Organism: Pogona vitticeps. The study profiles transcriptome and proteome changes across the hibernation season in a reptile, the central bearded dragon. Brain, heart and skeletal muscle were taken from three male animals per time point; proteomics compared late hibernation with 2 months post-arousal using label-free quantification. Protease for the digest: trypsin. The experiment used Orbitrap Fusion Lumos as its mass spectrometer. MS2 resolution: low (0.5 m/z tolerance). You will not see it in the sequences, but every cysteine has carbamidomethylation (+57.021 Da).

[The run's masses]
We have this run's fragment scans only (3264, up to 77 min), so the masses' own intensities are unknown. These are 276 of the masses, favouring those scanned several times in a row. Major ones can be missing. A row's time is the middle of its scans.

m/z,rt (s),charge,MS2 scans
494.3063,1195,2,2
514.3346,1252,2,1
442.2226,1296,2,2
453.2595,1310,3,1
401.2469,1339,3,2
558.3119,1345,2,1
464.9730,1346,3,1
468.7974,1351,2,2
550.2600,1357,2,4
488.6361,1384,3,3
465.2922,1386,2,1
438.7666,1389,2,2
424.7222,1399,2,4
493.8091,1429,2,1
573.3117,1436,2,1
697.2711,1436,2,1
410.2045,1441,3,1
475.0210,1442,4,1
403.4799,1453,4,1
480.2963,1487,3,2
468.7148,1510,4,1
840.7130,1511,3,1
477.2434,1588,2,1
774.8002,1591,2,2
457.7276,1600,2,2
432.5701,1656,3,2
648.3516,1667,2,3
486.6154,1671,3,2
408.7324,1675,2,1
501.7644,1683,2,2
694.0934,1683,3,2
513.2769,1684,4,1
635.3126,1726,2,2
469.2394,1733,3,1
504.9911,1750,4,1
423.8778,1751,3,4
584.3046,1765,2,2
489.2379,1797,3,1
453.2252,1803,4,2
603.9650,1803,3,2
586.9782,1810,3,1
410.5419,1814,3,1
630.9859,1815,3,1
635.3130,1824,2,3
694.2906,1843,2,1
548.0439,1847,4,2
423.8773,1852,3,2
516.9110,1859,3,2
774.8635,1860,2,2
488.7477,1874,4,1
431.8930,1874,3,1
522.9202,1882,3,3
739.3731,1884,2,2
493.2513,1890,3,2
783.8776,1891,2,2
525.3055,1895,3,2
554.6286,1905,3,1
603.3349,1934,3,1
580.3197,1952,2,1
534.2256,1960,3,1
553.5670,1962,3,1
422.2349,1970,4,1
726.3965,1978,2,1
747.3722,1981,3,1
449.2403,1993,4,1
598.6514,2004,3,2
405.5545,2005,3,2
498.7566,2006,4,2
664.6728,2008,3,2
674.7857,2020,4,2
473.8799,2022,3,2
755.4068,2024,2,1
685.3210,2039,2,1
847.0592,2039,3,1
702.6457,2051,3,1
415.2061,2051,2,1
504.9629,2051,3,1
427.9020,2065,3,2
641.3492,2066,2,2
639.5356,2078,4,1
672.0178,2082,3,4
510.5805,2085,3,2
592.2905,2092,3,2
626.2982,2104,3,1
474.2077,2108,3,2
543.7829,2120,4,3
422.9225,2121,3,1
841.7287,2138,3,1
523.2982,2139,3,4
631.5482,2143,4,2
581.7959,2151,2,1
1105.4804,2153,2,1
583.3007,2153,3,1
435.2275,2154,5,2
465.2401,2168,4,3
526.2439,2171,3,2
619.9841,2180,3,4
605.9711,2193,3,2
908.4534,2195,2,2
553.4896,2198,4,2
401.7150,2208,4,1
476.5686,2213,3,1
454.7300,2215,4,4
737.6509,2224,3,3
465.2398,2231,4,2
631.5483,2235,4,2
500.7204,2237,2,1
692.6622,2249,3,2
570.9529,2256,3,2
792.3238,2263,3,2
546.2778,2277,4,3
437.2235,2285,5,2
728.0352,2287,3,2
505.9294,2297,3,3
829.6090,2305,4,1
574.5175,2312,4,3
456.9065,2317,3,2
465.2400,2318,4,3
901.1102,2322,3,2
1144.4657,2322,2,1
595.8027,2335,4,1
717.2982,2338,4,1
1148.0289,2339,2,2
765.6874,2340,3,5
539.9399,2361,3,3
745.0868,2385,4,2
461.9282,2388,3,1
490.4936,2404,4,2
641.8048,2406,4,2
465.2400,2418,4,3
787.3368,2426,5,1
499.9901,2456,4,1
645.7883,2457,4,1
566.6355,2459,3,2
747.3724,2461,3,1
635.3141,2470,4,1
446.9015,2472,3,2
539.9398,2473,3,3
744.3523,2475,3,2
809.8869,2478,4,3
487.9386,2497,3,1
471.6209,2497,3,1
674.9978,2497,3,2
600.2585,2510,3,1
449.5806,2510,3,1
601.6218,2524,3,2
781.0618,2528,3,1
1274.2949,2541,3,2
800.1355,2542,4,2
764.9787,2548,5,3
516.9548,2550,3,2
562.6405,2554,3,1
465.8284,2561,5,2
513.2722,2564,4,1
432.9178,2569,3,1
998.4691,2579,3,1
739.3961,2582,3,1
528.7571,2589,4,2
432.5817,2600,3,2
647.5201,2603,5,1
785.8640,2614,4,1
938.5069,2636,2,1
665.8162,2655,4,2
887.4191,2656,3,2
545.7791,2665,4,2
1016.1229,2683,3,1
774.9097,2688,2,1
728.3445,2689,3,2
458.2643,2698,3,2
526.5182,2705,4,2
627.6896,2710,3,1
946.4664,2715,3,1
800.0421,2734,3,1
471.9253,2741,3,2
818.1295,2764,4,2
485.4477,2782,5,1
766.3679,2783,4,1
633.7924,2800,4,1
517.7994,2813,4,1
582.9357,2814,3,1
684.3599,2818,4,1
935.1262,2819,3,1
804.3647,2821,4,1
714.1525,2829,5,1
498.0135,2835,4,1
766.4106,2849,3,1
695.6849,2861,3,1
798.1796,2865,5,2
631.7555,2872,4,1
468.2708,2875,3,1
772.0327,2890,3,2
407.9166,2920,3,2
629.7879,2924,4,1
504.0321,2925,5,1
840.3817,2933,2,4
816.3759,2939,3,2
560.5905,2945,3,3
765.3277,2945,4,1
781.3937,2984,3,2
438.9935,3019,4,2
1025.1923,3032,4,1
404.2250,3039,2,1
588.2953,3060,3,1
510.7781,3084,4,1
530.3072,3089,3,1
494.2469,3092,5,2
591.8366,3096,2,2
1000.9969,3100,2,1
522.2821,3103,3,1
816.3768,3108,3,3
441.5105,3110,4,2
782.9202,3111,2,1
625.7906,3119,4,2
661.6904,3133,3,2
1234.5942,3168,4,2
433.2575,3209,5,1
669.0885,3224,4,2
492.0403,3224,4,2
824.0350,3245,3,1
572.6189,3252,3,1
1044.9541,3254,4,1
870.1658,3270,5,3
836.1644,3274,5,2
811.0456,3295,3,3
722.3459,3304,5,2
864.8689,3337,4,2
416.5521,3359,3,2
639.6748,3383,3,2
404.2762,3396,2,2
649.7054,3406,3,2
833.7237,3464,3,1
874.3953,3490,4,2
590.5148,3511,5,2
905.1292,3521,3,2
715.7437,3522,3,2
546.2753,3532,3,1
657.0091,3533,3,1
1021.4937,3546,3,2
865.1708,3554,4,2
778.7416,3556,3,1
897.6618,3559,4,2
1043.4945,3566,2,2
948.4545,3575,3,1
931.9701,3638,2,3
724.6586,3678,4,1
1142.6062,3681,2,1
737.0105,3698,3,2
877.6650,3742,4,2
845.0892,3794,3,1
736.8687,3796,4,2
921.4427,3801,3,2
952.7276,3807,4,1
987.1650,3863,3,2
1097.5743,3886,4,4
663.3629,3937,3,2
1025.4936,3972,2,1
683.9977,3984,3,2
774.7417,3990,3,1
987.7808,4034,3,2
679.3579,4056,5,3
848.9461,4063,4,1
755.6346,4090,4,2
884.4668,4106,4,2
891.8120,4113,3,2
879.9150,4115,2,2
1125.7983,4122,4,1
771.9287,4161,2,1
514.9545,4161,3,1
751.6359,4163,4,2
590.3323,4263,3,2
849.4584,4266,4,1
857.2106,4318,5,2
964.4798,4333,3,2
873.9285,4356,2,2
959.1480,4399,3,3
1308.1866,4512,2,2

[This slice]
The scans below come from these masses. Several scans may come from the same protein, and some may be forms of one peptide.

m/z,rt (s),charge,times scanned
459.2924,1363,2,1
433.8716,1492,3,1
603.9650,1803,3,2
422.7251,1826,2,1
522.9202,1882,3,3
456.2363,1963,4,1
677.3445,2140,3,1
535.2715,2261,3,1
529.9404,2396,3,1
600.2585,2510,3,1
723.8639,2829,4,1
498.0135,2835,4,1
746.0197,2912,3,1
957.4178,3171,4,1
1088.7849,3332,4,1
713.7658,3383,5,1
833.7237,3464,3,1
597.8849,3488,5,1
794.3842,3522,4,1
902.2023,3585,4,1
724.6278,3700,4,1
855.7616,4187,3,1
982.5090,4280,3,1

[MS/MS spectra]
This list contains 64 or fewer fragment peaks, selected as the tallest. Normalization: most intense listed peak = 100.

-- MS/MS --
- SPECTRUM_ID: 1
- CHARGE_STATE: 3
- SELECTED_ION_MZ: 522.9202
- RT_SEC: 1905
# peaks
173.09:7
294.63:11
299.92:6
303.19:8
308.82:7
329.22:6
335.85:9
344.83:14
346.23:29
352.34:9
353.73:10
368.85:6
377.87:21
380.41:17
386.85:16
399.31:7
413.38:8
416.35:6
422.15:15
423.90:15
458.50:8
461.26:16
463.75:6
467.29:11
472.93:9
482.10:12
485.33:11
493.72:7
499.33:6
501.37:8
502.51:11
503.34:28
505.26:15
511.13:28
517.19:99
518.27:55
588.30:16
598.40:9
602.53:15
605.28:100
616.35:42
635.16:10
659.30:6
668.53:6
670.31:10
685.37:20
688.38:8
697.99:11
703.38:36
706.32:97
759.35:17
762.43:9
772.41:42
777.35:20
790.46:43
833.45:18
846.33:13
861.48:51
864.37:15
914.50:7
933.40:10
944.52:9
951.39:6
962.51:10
Peptide: SRTASLSSATSGDGNR [98%]
Matched peaks: 173.09 b3++, 303.19 y6++, 308.82 b6++, 329.22 y3-NH3, 346.23 y3, 352.34 b7++, 353.73 y7++, 386.85 b8-H2O++, 399.31 b4-NH3, 416.35 b4, 423.90 y9-H2O++, 461.26 y4, 472.93 b10-H2O++, 482.10 b10++, 485.33 b5-H2O, 503.34 b5, 517.19 precursor-H2O+++, 518.27 y5, 598.40 b6-H2O, 605.28 y6, 616.35 b6, 685.37 b7-H2O, 703.38 b7, 706.32 y7, 759.35 y8-H2O, 772.41 b8-H2O, 777.35 y8, 790.46 b8, 861.48 b9, 864.37 y9, 933.40 y10-H2O, 944.52 b10-H2O, 951.39 y10, 962.51 b10

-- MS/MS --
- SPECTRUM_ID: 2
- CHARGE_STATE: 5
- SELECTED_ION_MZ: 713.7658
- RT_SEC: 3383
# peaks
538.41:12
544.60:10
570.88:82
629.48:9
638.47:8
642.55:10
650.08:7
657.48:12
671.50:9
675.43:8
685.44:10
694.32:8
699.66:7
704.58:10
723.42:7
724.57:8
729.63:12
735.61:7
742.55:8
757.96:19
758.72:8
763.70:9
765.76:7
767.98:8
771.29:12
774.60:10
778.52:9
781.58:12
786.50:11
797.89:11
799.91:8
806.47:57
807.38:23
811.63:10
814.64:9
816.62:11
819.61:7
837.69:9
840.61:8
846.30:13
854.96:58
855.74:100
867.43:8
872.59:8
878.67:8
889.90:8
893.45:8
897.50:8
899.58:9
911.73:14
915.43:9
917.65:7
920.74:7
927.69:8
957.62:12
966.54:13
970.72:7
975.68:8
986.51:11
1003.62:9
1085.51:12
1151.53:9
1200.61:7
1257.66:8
Peptide: ATKSPDEGAETPVYLALLPPGAEGPHGQYVSEKR [90%]
Matched peaks: 544.60 b11++, 629.48 y11++, 642.55 b13++, 729.63 y13++ or b7, 757.96 y14++, 781.58 y6, 786.50 b8, 806.47 y15++, 872.59 b17++, 911.73 y17++, 966.54 y8, 986.51 b10, 1003.62 y19++, 1200.61 y10, 1257.66 y11

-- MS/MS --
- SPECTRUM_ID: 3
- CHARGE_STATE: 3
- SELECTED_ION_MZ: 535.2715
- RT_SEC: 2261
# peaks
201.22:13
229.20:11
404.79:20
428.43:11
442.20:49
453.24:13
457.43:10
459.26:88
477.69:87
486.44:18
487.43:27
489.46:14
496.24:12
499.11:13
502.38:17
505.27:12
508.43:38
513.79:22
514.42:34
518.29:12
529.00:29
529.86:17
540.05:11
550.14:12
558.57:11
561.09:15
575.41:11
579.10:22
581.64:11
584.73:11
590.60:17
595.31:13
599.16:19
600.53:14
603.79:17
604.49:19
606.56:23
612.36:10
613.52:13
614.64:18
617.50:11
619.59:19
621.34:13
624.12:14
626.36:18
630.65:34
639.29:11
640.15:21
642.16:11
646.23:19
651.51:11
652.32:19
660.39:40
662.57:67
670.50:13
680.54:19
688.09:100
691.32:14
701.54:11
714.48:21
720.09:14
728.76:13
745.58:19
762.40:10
Peptide: M(ox)HYNEAQNIKLAR [99%]
Matched peaks: 457.43 y8++, 487.43 y4, 579.10 y10++, 600.53 y5, 660.39 y11++, 691.32 b5, 714.48 y6, 762.40 b6

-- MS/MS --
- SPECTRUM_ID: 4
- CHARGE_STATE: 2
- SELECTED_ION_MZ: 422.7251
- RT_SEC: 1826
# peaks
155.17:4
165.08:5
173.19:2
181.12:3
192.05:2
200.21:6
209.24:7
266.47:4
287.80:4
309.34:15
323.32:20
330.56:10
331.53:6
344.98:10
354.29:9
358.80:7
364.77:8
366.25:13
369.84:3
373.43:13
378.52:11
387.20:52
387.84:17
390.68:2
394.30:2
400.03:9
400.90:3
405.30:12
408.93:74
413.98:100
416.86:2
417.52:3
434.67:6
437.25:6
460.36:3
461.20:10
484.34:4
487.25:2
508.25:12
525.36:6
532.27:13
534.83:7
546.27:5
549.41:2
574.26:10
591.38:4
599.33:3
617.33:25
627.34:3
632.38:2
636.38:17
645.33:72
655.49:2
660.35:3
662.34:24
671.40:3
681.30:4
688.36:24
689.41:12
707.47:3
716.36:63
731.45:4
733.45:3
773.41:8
Peptide: no confident match

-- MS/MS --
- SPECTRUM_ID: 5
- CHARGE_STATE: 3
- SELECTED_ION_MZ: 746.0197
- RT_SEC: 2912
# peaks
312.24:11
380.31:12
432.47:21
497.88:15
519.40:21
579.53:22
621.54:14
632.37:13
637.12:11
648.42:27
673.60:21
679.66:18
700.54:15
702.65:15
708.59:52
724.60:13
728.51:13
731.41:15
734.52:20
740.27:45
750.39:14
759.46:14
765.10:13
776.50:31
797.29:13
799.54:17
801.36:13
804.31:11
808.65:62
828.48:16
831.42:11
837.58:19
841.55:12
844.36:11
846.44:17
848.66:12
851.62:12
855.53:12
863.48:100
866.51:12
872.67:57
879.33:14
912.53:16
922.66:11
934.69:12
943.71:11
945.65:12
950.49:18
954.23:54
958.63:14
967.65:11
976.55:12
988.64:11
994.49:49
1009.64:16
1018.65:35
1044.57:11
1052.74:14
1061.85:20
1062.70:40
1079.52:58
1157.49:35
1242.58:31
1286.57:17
Peptide: LSEYKSELEYMSQEEKSR [99%]
Matched peaks: 312.24 b3-H2O, 432.47 y7++, 497.88 y8++, 519.40 y4, 579.53 y9++, 648.42 y5, 679.66 y16+++, 700.54 y11++, 708.59 y17+++ or b6, 740.27 precursor-H2O+++, 759.46 y6-NH3, 765.10 y12++, 776.50 y6, 808.65 y13++, 837.58 b7, 846.44 y7-NH3, 863.48 y7, 872.67 y14++, 950.49 b8, 954.23 y15++, 976.55 y8-H2O, 994.49 y8, 1018.65 y16++, 1079.52 b9, 1157.49 y9, 1242.58 b10, 1286.57 y10

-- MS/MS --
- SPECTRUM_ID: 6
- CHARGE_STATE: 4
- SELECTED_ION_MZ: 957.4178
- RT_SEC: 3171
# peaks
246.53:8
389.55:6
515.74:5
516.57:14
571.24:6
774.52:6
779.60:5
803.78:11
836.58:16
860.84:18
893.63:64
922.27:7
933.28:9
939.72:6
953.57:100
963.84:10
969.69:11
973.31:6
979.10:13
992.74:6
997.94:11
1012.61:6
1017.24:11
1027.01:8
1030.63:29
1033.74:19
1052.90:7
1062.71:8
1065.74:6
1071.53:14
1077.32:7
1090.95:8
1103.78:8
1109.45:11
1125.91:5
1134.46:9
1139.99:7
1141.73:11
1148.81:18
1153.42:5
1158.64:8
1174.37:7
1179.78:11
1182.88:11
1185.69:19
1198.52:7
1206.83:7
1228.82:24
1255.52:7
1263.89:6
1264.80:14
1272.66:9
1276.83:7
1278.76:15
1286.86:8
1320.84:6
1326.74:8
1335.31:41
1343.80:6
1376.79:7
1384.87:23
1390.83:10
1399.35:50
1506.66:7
Peptide: CLDIDECRTITEACRGDMVCVNQHGGYLCAPR [99%]
Matched peaks: 779.60 y6, 836.58 y7, 893.63 y8, 933.28 b23+++, 979.10 b24+++, 997.94 b25+++, 1012.61 y9-H2O, 1017.24 b26+++, 1030.63 y9, 1033.74 b17++, 1062.71 b8, 1071.53 b27+++, 1125.91 y19++, 1141.73 y10-NH3, 1148.81 b19++, 1158.64 y10, 1228.82 b20++, 1272.66 y11, 1276.83 b10, 1335.31 b22++, 1399.35 b23++, 1506.66 b12

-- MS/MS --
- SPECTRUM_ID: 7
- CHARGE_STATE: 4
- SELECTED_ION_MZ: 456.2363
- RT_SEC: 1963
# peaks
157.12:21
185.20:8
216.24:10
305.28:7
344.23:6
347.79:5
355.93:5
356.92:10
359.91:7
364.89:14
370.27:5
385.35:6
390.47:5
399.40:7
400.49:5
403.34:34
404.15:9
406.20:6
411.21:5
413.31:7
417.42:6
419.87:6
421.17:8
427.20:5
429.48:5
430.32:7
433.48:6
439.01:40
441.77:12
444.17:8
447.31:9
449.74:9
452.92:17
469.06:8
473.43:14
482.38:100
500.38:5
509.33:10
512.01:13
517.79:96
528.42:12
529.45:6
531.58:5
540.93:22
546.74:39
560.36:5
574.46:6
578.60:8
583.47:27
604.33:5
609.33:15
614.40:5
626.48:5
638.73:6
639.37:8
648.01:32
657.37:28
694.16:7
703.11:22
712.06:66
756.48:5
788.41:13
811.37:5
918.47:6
Peptide: ALSKQEMQTATSQRSR [99%]
Matched peaks: 157.12 a2 or y1-H2O, 185.20 b2, 403.34 y7++, 449.74 b8-H2O++, 517.79 y9++ or y13+++, 528.42 b5, 529.45 b5 M+1, 546.74 y14+++, 583.47 y10++, 648.01 y11++, 657.37 b6, 703.11 b13++ or y12-H2O++, 712.06 y12++, 788.41 b7

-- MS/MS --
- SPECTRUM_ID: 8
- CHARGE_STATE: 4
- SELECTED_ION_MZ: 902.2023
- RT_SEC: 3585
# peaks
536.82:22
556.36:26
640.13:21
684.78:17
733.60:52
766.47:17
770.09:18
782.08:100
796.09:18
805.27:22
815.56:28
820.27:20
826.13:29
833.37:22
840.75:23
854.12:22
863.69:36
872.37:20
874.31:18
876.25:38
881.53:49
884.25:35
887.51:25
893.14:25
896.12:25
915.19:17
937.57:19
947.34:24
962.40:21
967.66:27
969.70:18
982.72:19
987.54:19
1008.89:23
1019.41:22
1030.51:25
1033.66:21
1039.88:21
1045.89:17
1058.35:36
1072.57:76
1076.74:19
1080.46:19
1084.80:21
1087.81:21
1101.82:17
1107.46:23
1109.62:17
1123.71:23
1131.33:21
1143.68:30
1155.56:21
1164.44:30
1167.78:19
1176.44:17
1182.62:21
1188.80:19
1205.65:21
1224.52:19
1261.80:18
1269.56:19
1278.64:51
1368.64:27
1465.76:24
Peptide: TDTVYRSPIMNPYAASLYPPPQAPAANYPAAAAR [90%]
Matched peaks: 536.82 y11++, 556.36 y6, 733.60 y15++, 770.09 b13++, 782.08 y16++, 833.37 y8, 863.69 y17++, 884.25 b16++, 1033.66 b9, 1072.57 y11, 1143.68 y12, 1164.44 b10 or y23++, 1278.64 b11, 1368.64 y14, 1465.76 y15

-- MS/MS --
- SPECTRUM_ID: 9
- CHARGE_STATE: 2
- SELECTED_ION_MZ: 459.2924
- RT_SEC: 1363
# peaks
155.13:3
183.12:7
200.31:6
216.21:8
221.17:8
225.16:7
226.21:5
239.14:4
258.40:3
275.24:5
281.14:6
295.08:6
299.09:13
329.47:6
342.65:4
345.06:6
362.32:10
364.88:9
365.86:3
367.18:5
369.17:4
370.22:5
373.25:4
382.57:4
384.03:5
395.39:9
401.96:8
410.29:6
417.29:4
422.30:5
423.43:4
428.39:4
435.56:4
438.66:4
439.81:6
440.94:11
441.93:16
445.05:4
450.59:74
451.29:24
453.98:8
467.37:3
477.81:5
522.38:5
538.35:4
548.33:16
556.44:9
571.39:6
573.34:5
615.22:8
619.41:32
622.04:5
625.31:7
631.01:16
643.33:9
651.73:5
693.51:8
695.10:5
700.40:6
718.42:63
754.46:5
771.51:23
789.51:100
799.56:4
Peptide: KAVASVSKK [99%]
Matched peaks: 183.12 b2-NH3, 200.31 b2, 275.24 y2, 281.14 b3-H2O, 299.09 b3, 362.32 y3, 370.22 b4, 395.39 y8++, 450.59 precursor-H2O++, 538.35 b6-H2O, 548.33 y5, 556.44 b6, 619.41 y6, 625.31 b7-H2O, 643.33 b7, 700.40 y7-H2O, 718.42 y7, 754.46 b8-NH3, 771.51 b8, 789.51 y8

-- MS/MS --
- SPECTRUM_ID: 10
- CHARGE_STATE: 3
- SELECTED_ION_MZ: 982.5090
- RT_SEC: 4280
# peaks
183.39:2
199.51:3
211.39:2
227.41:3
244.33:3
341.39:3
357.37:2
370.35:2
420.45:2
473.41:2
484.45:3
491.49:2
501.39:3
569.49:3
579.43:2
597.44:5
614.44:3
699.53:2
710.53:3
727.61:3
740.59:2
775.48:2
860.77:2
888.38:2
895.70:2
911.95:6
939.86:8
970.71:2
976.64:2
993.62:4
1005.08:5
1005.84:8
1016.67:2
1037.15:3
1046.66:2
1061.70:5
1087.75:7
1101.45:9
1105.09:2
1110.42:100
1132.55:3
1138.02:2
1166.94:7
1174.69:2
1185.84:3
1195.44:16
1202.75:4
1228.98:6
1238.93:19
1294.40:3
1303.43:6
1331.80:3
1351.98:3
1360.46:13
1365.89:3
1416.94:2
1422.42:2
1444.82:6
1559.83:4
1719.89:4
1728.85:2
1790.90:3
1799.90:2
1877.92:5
Peptide: ILNESGLPIMSACDLEDAARKAVASVSK [99%]
Matched peaks: 614.44 b6, 976.64 precursor-H2O+++, 1005.08 y19++, 1016.67 y10, 1061.70 y20++, 1087.75 y11, 1101.45 y21-H2O++ or y21-NH3++, 1110.42 y21++, 1195.44 y23++, 1202.75 y12, 1238.93 y24++, 1303.43 y25++, 1331.80 y13, 1360.46 y26++, 1416.94 y27++, 1444.82 y14, 1559.83 y15, 1719.89 y16, 1790.90 y17, 1877.92 y18

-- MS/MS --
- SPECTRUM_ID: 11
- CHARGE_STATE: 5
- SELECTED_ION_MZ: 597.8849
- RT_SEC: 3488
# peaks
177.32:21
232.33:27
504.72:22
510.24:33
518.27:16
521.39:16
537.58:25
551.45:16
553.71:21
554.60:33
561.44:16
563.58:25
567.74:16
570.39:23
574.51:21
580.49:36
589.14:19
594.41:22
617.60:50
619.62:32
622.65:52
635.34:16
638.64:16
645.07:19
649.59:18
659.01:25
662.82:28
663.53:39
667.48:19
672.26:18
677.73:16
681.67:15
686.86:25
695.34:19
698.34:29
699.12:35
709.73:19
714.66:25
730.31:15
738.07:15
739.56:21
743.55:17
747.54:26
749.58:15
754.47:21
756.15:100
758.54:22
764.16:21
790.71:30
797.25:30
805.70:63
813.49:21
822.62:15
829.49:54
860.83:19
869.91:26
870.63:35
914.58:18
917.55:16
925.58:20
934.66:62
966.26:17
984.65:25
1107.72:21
Peptide: GFGFVTYSCVEEVDASMAARPHKVDGR [99%]
Matched peaks: 232.33 y2, 518.27 y9++, 537.58 y15+++, 574.51 y5 or y16-H2O+++, 580.49 y16+++, 594.41 precursor-H2O^5, 619.62 y11++, 662.82 y12++, 698.34 y13++, 756.15 y14++, 805.70 y15++, 869.91 y16++, 934.66 y17++, 1107.72 y20++

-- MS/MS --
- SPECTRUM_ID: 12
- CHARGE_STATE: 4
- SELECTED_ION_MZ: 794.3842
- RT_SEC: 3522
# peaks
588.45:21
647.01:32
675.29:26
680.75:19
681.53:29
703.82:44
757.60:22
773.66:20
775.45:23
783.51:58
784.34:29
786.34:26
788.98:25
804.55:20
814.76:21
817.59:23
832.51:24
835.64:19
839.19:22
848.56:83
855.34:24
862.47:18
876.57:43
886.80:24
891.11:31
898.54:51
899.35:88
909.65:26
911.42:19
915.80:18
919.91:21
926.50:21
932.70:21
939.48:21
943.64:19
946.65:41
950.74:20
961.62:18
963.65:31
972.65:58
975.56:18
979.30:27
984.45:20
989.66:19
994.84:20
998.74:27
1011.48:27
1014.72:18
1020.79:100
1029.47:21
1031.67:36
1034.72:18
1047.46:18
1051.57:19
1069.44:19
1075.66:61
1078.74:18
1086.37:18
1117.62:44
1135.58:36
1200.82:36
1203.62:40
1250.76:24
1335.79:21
Peptide: EGVYVKVGSTDPFTECLTEATSPNNRFR [90%]
Matched peaks: 647.01 y11++, 775.45 b7, 783.51 y13++, 832.51 b8, 876.57 y23+++ or b16-H2O++, 898.54 y15++, 909.65 y24+++, 1020.79 y17++, 1135.58 b11, 1200.82 y21++

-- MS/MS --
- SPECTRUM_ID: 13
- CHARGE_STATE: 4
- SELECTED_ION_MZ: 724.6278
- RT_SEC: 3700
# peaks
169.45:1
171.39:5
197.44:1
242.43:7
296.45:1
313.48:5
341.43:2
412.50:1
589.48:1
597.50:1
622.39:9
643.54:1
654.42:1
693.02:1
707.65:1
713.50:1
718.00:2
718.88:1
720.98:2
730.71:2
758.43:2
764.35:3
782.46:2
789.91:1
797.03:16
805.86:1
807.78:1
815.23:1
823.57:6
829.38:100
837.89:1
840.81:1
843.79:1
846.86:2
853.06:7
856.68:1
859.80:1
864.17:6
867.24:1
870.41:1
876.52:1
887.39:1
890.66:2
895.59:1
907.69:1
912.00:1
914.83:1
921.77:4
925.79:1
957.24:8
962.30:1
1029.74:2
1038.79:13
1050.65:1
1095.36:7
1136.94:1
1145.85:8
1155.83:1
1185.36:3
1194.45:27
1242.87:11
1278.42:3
Peptide: VAAVAPPTLYADYEKEYEREQALIR [99%]
Matched peaks: 171.39 b2, 242.43 b3, 313.48 a4, 341.43 b4, 718.00 y11++, 764.35 y18+++, 864.17 y13++, 921.77 y14++, 957.24 y15++, 1038.79 y16++, 1095.36 y17++, 1145.85 y18++, 1185.36 y19-H2O++, 1194.45 y19++, 1242.87 y20++, 1278.42 y21++

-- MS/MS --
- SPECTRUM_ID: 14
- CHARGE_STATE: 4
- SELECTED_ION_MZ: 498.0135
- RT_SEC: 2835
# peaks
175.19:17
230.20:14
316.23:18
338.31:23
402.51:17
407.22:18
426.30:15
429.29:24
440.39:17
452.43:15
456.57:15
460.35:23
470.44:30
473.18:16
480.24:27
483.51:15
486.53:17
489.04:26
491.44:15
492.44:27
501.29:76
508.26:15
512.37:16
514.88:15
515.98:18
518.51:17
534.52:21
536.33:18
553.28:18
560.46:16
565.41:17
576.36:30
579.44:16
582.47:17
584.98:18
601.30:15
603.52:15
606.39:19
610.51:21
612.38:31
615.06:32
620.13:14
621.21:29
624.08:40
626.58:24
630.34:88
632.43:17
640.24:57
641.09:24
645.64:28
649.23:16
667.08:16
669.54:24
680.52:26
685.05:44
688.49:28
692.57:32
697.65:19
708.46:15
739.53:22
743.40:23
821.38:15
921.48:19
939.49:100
Peptide: LKSYEAETKPVLEYYR [99%]
Matched peaks: 175.19 y1, 338.31 y2, 492.44 b4, 501.29 y3, 534.52 y8++, 584.98 y9++, 615.06 b11-H2O++, 624.08 b11++, 630.34 y4, 680.52 b12++, 685.05 y11++, 692.57 b6, 743.40 y5, 821.38 b7, 921.48 y7-H2O, 939.49 y7

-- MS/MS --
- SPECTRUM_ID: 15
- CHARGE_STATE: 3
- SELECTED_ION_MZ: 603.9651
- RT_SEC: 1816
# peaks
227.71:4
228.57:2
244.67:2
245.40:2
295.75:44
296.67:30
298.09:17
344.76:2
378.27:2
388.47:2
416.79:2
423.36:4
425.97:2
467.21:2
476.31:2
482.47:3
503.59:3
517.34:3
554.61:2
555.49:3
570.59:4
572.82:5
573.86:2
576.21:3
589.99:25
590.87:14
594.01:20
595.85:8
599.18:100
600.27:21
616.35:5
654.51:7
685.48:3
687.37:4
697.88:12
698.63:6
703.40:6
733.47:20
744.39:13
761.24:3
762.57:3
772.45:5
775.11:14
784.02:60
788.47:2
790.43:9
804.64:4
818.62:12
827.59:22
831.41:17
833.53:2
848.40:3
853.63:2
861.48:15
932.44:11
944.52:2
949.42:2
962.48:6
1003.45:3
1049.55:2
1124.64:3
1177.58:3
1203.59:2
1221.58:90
Relative to scan 1, the neutral mass is about 243.13 Da heavier. The peaks in common include that scan's b6, b7, b8, b9 and b10. Moved by the same mass: that scan's y5 to 761.24 (y7 here), y6 to 848.40 (y8 here), y7 to 949.42 (y9 here).
Peptide: SRTASLSSATSGDGNRSR [99%]
Matched peaks: 616.35 b6, 654.51 y13++, 687.37 y6-NH3, 697.88 y14++, 703.40 b7, 733.47 y15++, 744.39 y7-NH3, 761.24 y7, 772.45 b8-H2O, 775.11 b16++ or y16-H2O++, 784.02 y16++, 790.43 b8, 818.62 b17++, 831.41 y8-NH3, 848.40 y8, 861.48 b9, 932.44 y9-NH3, 944.52 b10-H2O, 949.42 y9, 962.48 b10, 1003.45 y10-NH3, 1049.55 b11, 1177.58 y12-NH3, 1203.59 b13-H2O, 1221.58 b13

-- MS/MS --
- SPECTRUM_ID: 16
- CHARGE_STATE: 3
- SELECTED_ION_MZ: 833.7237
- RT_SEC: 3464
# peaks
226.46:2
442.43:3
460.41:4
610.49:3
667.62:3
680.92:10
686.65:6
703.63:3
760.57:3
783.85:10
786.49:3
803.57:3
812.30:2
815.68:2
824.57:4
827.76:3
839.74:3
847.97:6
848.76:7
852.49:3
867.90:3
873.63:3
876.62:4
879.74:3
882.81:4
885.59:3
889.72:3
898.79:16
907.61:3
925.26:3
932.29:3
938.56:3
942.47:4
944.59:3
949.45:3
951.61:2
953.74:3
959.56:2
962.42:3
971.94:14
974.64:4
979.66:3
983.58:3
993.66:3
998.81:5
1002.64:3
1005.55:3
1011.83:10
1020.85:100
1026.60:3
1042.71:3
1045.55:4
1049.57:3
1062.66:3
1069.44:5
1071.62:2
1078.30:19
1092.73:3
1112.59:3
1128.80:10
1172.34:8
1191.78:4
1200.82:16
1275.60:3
Against scan 12, this peptide measures about 675.36 Da lighter. Recurring here: that scan's y13++, y15++, y17++ and y21++.
Peptide: VGSTDPFTECLTEATSPNNRFR [99%]
Matched peaks: 442.43 b5-H2O, 680.92 y17+++, 703.63 y12++, 783.85 y13++, 803.57 y6, 898.79 y15++, 971.94 y16++, 974.64 y8-NH3, 1011.83 b19++ or y17-H2O++, 1020.85 y17++, 1062.66 y9, 1078.30 y18++, 1128.80 y19++, 1172.34 y20++, 1191.78 y10, 1200.82 y21++

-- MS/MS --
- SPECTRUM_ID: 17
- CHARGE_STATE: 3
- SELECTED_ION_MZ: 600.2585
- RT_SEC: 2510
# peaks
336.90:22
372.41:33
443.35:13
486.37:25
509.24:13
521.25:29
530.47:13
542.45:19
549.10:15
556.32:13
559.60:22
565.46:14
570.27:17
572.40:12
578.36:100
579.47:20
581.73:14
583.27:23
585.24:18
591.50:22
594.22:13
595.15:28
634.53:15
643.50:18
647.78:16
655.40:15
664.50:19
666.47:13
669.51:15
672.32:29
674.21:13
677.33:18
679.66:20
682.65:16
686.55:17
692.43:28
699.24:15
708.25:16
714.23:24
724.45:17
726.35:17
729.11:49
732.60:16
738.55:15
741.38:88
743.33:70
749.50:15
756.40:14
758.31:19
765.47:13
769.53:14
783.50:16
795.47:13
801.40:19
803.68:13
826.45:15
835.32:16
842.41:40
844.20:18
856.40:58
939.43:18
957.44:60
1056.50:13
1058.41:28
Peptide: CPHNYAVTDYGSCVR [99%]
Matched peaks: 336.90 b5++, 372.41 b6++, 509.24 b4, 521.25 y4, 578.36 y5, 579.47 y5 M+1, 672.32 b5, 726.35 b6-NH3, 741.38 y6, 743.33 b6, 842.41 b7, 856.40 y7, 957.44 y8, 1056.50 y9, 1058.41 b9

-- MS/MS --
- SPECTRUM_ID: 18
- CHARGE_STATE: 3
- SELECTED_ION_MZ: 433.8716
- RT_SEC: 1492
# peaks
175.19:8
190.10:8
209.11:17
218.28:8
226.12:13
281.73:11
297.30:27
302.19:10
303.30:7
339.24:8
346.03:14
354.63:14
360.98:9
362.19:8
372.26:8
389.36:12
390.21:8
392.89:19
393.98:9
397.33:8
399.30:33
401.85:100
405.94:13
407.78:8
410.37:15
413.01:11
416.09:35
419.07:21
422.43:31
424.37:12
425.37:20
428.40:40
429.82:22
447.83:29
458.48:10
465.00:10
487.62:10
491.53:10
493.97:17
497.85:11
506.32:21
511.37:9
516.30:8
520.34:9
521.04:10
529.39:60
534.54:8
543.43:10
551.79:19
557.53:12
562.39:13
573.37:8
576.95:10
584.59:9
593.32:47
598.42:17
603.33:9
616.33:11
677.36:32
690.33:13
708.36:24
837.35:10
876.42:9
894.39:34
Peptide: NKYGEDSCKAK [99%]
Matched peaks: 218.28 y2, 226.12 b2-NH3, 297.30 y5++, 354.63 y6++ or b6++, 447.83 y8++, 506.32 y4, 529.39 y9++, 593.32 y5 or y10++, 690.33 y6-H2O or b6-NH3, 708.36 y6, 837.35 y7, 894.39 y8

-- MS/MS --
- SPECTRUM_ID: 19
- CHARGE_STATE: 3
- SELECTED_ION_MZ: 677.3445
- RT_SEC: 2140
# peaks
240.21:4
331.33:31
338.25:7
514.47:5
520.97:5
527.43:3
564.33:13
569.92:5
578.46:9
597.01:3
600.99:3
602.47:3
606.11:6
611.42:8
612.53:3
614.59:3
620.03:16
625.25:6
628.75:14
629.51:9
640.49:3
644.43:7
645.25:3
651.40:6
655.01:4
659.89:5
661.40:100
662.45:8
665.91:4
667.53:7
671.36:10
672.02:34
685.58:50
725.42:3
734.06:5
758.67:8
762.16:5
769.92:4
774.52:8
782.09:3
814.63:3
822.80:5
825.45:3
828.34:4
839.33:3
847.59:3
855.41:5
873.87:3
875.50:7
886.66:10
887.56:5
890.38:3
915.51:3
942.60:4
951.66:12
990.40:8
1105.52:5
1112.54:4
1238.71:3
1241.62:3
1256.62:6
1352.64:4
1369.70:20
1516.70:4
Peptide: KEKKPGEQDDTIPPEYR [99%]
Matched peaks: 240.21 b2-H2O, 331.33 y5++, 338.25 y2, 514.47 b4, 520.97 b9++, 564.33 y4, 578.46 b10++, 611.42 b5, 612.53 b5 M+1, 620.03 b11-H2O++, 628.75 b11++, 640.49 a6, 644.43 y5-NH3, 645.25 y5-NH3 M+1, 651.40 b6-NH3, 661.40 y5, 662.45 y5 M+1, 671.36 precursor-H2O+++, 685.58 b12++, 734.06 b13++, 758.67 y13++, 774.52 y6, 875.50 y7, 886.66 y15++, 951.66 y16++, 990.40 y8, 1105.52 y9, 1238.71 b11-H2O, 1256.62 b11, 1369.70 b12, 1516.70 y13

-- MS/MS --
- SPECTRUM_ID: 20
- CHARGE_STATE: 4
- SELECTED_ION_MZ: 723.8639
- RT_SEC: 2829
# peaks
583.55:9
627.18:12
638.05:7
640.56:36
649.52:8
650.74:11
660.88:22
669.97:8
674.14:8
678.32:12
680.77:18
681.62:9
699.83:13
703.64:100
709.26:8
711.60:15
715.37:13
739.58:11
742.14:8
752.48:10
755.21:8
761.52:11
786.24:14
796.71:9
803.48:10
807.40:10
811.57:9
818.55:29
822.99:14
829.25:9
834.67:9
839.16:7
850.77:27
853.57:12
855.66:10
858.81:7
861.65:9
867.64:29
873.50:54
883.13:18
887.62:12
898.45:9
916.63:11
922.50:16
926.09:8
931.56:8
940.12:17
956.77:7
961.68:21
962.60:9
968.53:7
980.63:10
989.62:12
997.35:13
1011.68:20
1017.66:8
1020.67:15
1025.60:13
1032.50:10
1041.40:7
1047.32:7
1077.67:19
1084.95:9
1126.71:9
Peptide: KFPLCDGSHTKHNDETGDNVGPLIIK [99%]
Matched peaks: 583.55 y5, 640.56 y6, 739.58 y7, 761.52 b6, 811.57 y15++, 818.55 b7, 853.57 y8, 873.50 y24+++, 968.53 y9, 1020.67 b18++, 1025.60 y10, 1077.67 b19++, 1126.71 y11

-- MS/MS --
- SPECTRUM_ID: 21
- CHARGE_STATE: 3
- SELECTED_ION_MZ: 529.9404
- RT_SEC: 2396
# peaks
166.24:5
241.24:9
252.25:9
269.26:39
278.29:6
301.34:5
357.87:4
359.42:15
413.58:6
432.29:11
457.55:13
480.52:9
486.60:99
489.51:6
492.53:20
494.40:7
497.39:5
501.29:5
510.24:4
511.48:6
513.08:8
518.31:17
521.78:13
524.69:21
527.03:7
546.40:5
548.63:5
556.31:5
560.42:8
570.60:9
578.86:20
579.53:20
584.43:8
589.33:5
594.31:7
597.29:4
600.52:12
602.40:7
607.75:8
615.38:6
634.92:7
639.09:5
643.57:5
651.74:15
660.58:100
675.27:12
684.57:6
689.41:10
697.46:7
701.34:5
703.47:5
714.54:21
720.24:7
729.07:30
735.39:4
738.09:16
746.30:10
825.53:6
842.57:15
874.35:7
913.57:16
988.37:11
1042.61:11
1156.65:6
Relative to scan 3, the neutral mass is about 15.99 Da lighter. Recurring here: scan 3's y5, y6, y8++, y10++ and y11++. Moved by the same mass: that scan's b5 to 675.27, b6 to 746.30.
Peptide: MHYNEAQNIKLAR [99%]
Matched peaks: 241.24 a2, 269.26 b2, 357.87 y6++, 359.42 y3, 432.29 b3, 457.55 y8++, 486.60 y12+++, 513.08 y9-H2O++, 518.31 a4, 521.78 y9++, 546.40 b4, 578.86 y10++, 600.52 y5, 615.38 b10++, 660.58 y11++, 675.27 b5, 697.46 y6-NH3, 714.54 y6, 729.07 y12++, 746.30 b6, 825.53 y7-NH3, 842.57 y7, 874.35 b7, 913.57 y8, 988.37 b8, 1042.61 y9, 1156.65 y10

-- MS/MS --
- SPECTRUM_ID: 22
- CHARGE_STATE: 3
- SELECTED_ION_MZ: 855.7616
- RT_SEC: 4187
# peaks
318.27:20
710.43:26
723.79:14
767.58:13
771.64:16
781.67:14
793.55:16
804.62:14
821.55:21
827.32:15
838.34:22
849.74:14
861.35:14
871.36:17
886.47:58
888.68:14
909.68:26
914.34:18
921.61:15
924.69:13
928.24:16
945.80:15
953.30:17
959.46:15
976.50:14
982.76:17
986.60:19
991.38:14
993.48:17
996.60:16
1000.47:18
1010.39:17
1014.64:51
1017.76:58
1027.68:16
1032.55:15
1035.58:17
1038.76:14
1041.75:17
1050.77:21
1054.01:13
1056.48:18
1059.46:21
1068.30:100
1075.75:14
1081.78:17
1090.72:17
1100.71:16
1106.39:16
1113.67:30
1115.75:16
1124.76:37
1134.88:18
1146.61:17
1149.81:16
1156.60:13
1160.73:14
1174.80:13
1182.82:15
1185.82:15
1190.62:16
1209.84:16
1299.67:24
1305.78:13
Peptide: LGFLTSEQFDQWVKPEDMLGPK [99%]
Matched peaks: 318.27 b3, 767.58 b13-H2O++, 886.47 y8, 909.68 y15++, 996.60 y9-H2O, 1014.64 y9, 1017.76 y17++, 1068.30 y18++, 1113.67 y10, 1124.76 y19++, 1299.67 y11

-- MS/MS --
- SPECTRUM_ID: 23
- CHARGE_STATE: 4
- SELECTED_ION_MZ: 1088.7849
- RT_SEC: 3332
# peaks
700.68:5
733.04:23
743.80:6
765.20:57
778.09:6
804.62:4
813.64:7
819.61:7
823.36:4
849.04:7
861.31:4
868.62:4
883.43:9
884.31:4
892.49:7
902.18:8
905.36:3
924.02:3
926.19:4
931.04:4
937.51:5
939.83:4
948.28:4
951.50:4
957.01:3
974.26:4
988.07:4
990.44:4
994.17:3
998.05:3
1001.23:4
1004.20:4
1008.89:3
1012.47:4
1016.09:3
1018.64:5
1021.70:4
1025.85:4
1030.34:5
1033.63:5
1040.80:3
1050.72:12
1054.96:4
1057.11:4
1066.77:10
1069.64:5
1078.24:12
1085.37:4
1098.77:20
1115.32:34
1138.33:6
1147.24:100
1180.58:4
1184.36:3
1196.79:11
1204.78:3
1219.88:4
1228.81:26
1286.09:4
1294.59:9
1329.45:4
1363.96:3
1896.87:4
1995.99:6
Peptide: TDTVYRSPIM(ox)NPYAASLYPPPQAPAANYPAAAARAPVM(ox)CR [90%]
Matched peaks: 733.04 y21+++, 765.20 y22+++, 823.36 b7, 849.04 b15++, 902.18 y17++, 905.36 y7, 937.51 y18++, 1033.63 b9, 1098.77 y21++, 1147.24 y22++, 1180.58 b10, 1228.81 y23++, 1294.59 b11, 1896.87 b17

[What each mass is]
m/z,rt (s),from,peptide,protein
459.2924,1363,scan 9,KAVASVSKK,SUCLG2
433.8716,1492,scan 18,NKYGEDSCKAK,TTN
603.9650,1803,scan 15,SRTASLSSATSGDGNRSR,NDRG2
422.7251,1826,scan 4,no label,-
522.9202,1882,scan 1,SRTASLSSATSGDGNR,NDRG2
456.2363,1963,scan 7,ALSKQEMQTATSQRSR,HNRNPA3
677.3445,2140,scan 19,KEKKPGEQDDTIPPEYR,CAST
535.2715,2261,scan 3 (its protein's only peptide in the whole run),M(ox)HYNEAQNIKLAR,PPP1R2 (rests on one peptide)
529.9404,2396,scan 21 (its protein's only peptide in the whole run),MHYNEAQNIKLAR,PPP1R2 (rests on one peptide)
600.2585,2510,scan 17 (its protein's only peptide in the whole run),CPHNYAVTDYGSCVR,receptor protein-tyrosine kinase (A0ABM5GLZ5) (rests on one peptide)
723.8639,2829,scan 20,KFPLCDGSHTKHNDETGDNVGPLIIK,CISD1
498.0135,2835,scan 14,LKSYEAETKPVLEYYR,AK3
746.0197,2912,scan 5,LSEYKSELEYMSQEEKSR,TTN
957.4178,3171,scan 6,CLDIDECRTITEACRGDMVCVNQHGGYLCAPR,FBLN5
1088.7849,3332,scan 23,TDTVYRSPIM(ox)NPYAASLYPPPQAPAANYPAAAARAPVM(ox)CR,FBLN5
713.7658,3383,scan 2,ATKSPDEGAETPVYLALLPPGAEGPHGQYVSEKR,carbonyl reductase (NADPH) (A0A6J0TFR2)
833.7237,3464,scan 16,VGSTDPFTECLTEATSPNNRFR,SGCA
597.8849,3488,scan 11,GFGFVTYSCVEEVDASMAARPHKVDGR,HNRNPA3
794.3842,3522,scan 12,EGVYVKVGSTDPFTECLTEATSPNNRFR,SGCA
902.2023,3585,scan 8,TDTVYRSPIMNPYAASLYPPPQAPAANYPAAAAR,FBLN5
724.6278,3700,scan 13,VAAVAPPTLYADYEKEYEREQALIR,TTN
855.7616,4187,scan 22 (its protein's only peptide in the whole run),LGFLTSEQFDQWVKPEDMLGPK,"Fumarate hydratase, mitochondrial (A0A6J0VAM0) (rests on one peptide)"
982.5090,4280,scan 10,ILNESGLPIMSACDLEDAARKAVASVSK,SUCLG2

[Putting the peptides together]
- Scans 1 and 15: 2 peptides of Protein NDRG2 (NDRG2, A0A6J0UQN3). These scans cover residues 343-360 of its 384 residues.
- Scans 5, 13 and 18: 3 peptides of Titin (TTN, A0ABM5EUM0). These scans cover residues 1166-1190, 33844-33854 and 34291-34308 of its 35318 residues.
- Scans 6, 8 and 23: 3 peptides of Fibulin-5 (FBLN5, A0A6J0UIF8). These scans cover residues 40-111 of its 443 residues.
- Scans 7 and 11: 2 peptides of Heterogeneous nuclear ribonucleoprotein A3 isoform X1 (HNRNPA3, A0ABM5EU15). These scans cover residues 74-100 and 198-213 of its 376 residues.
- Scans 9 and 10: 2 peptides of Succinate--CoA ligase [GDP-forming] subunit beta, mitochondrial (SUCLG2, A0A6J0UGX2). These scans cover residues 406-434 of its 434 residues.
- Scans 12 and 16: 2 peptides of Alpha-sarcoglycan (SGCA, A0A6J0TQE4). These scans cover residues 199-226 of its 394 residues.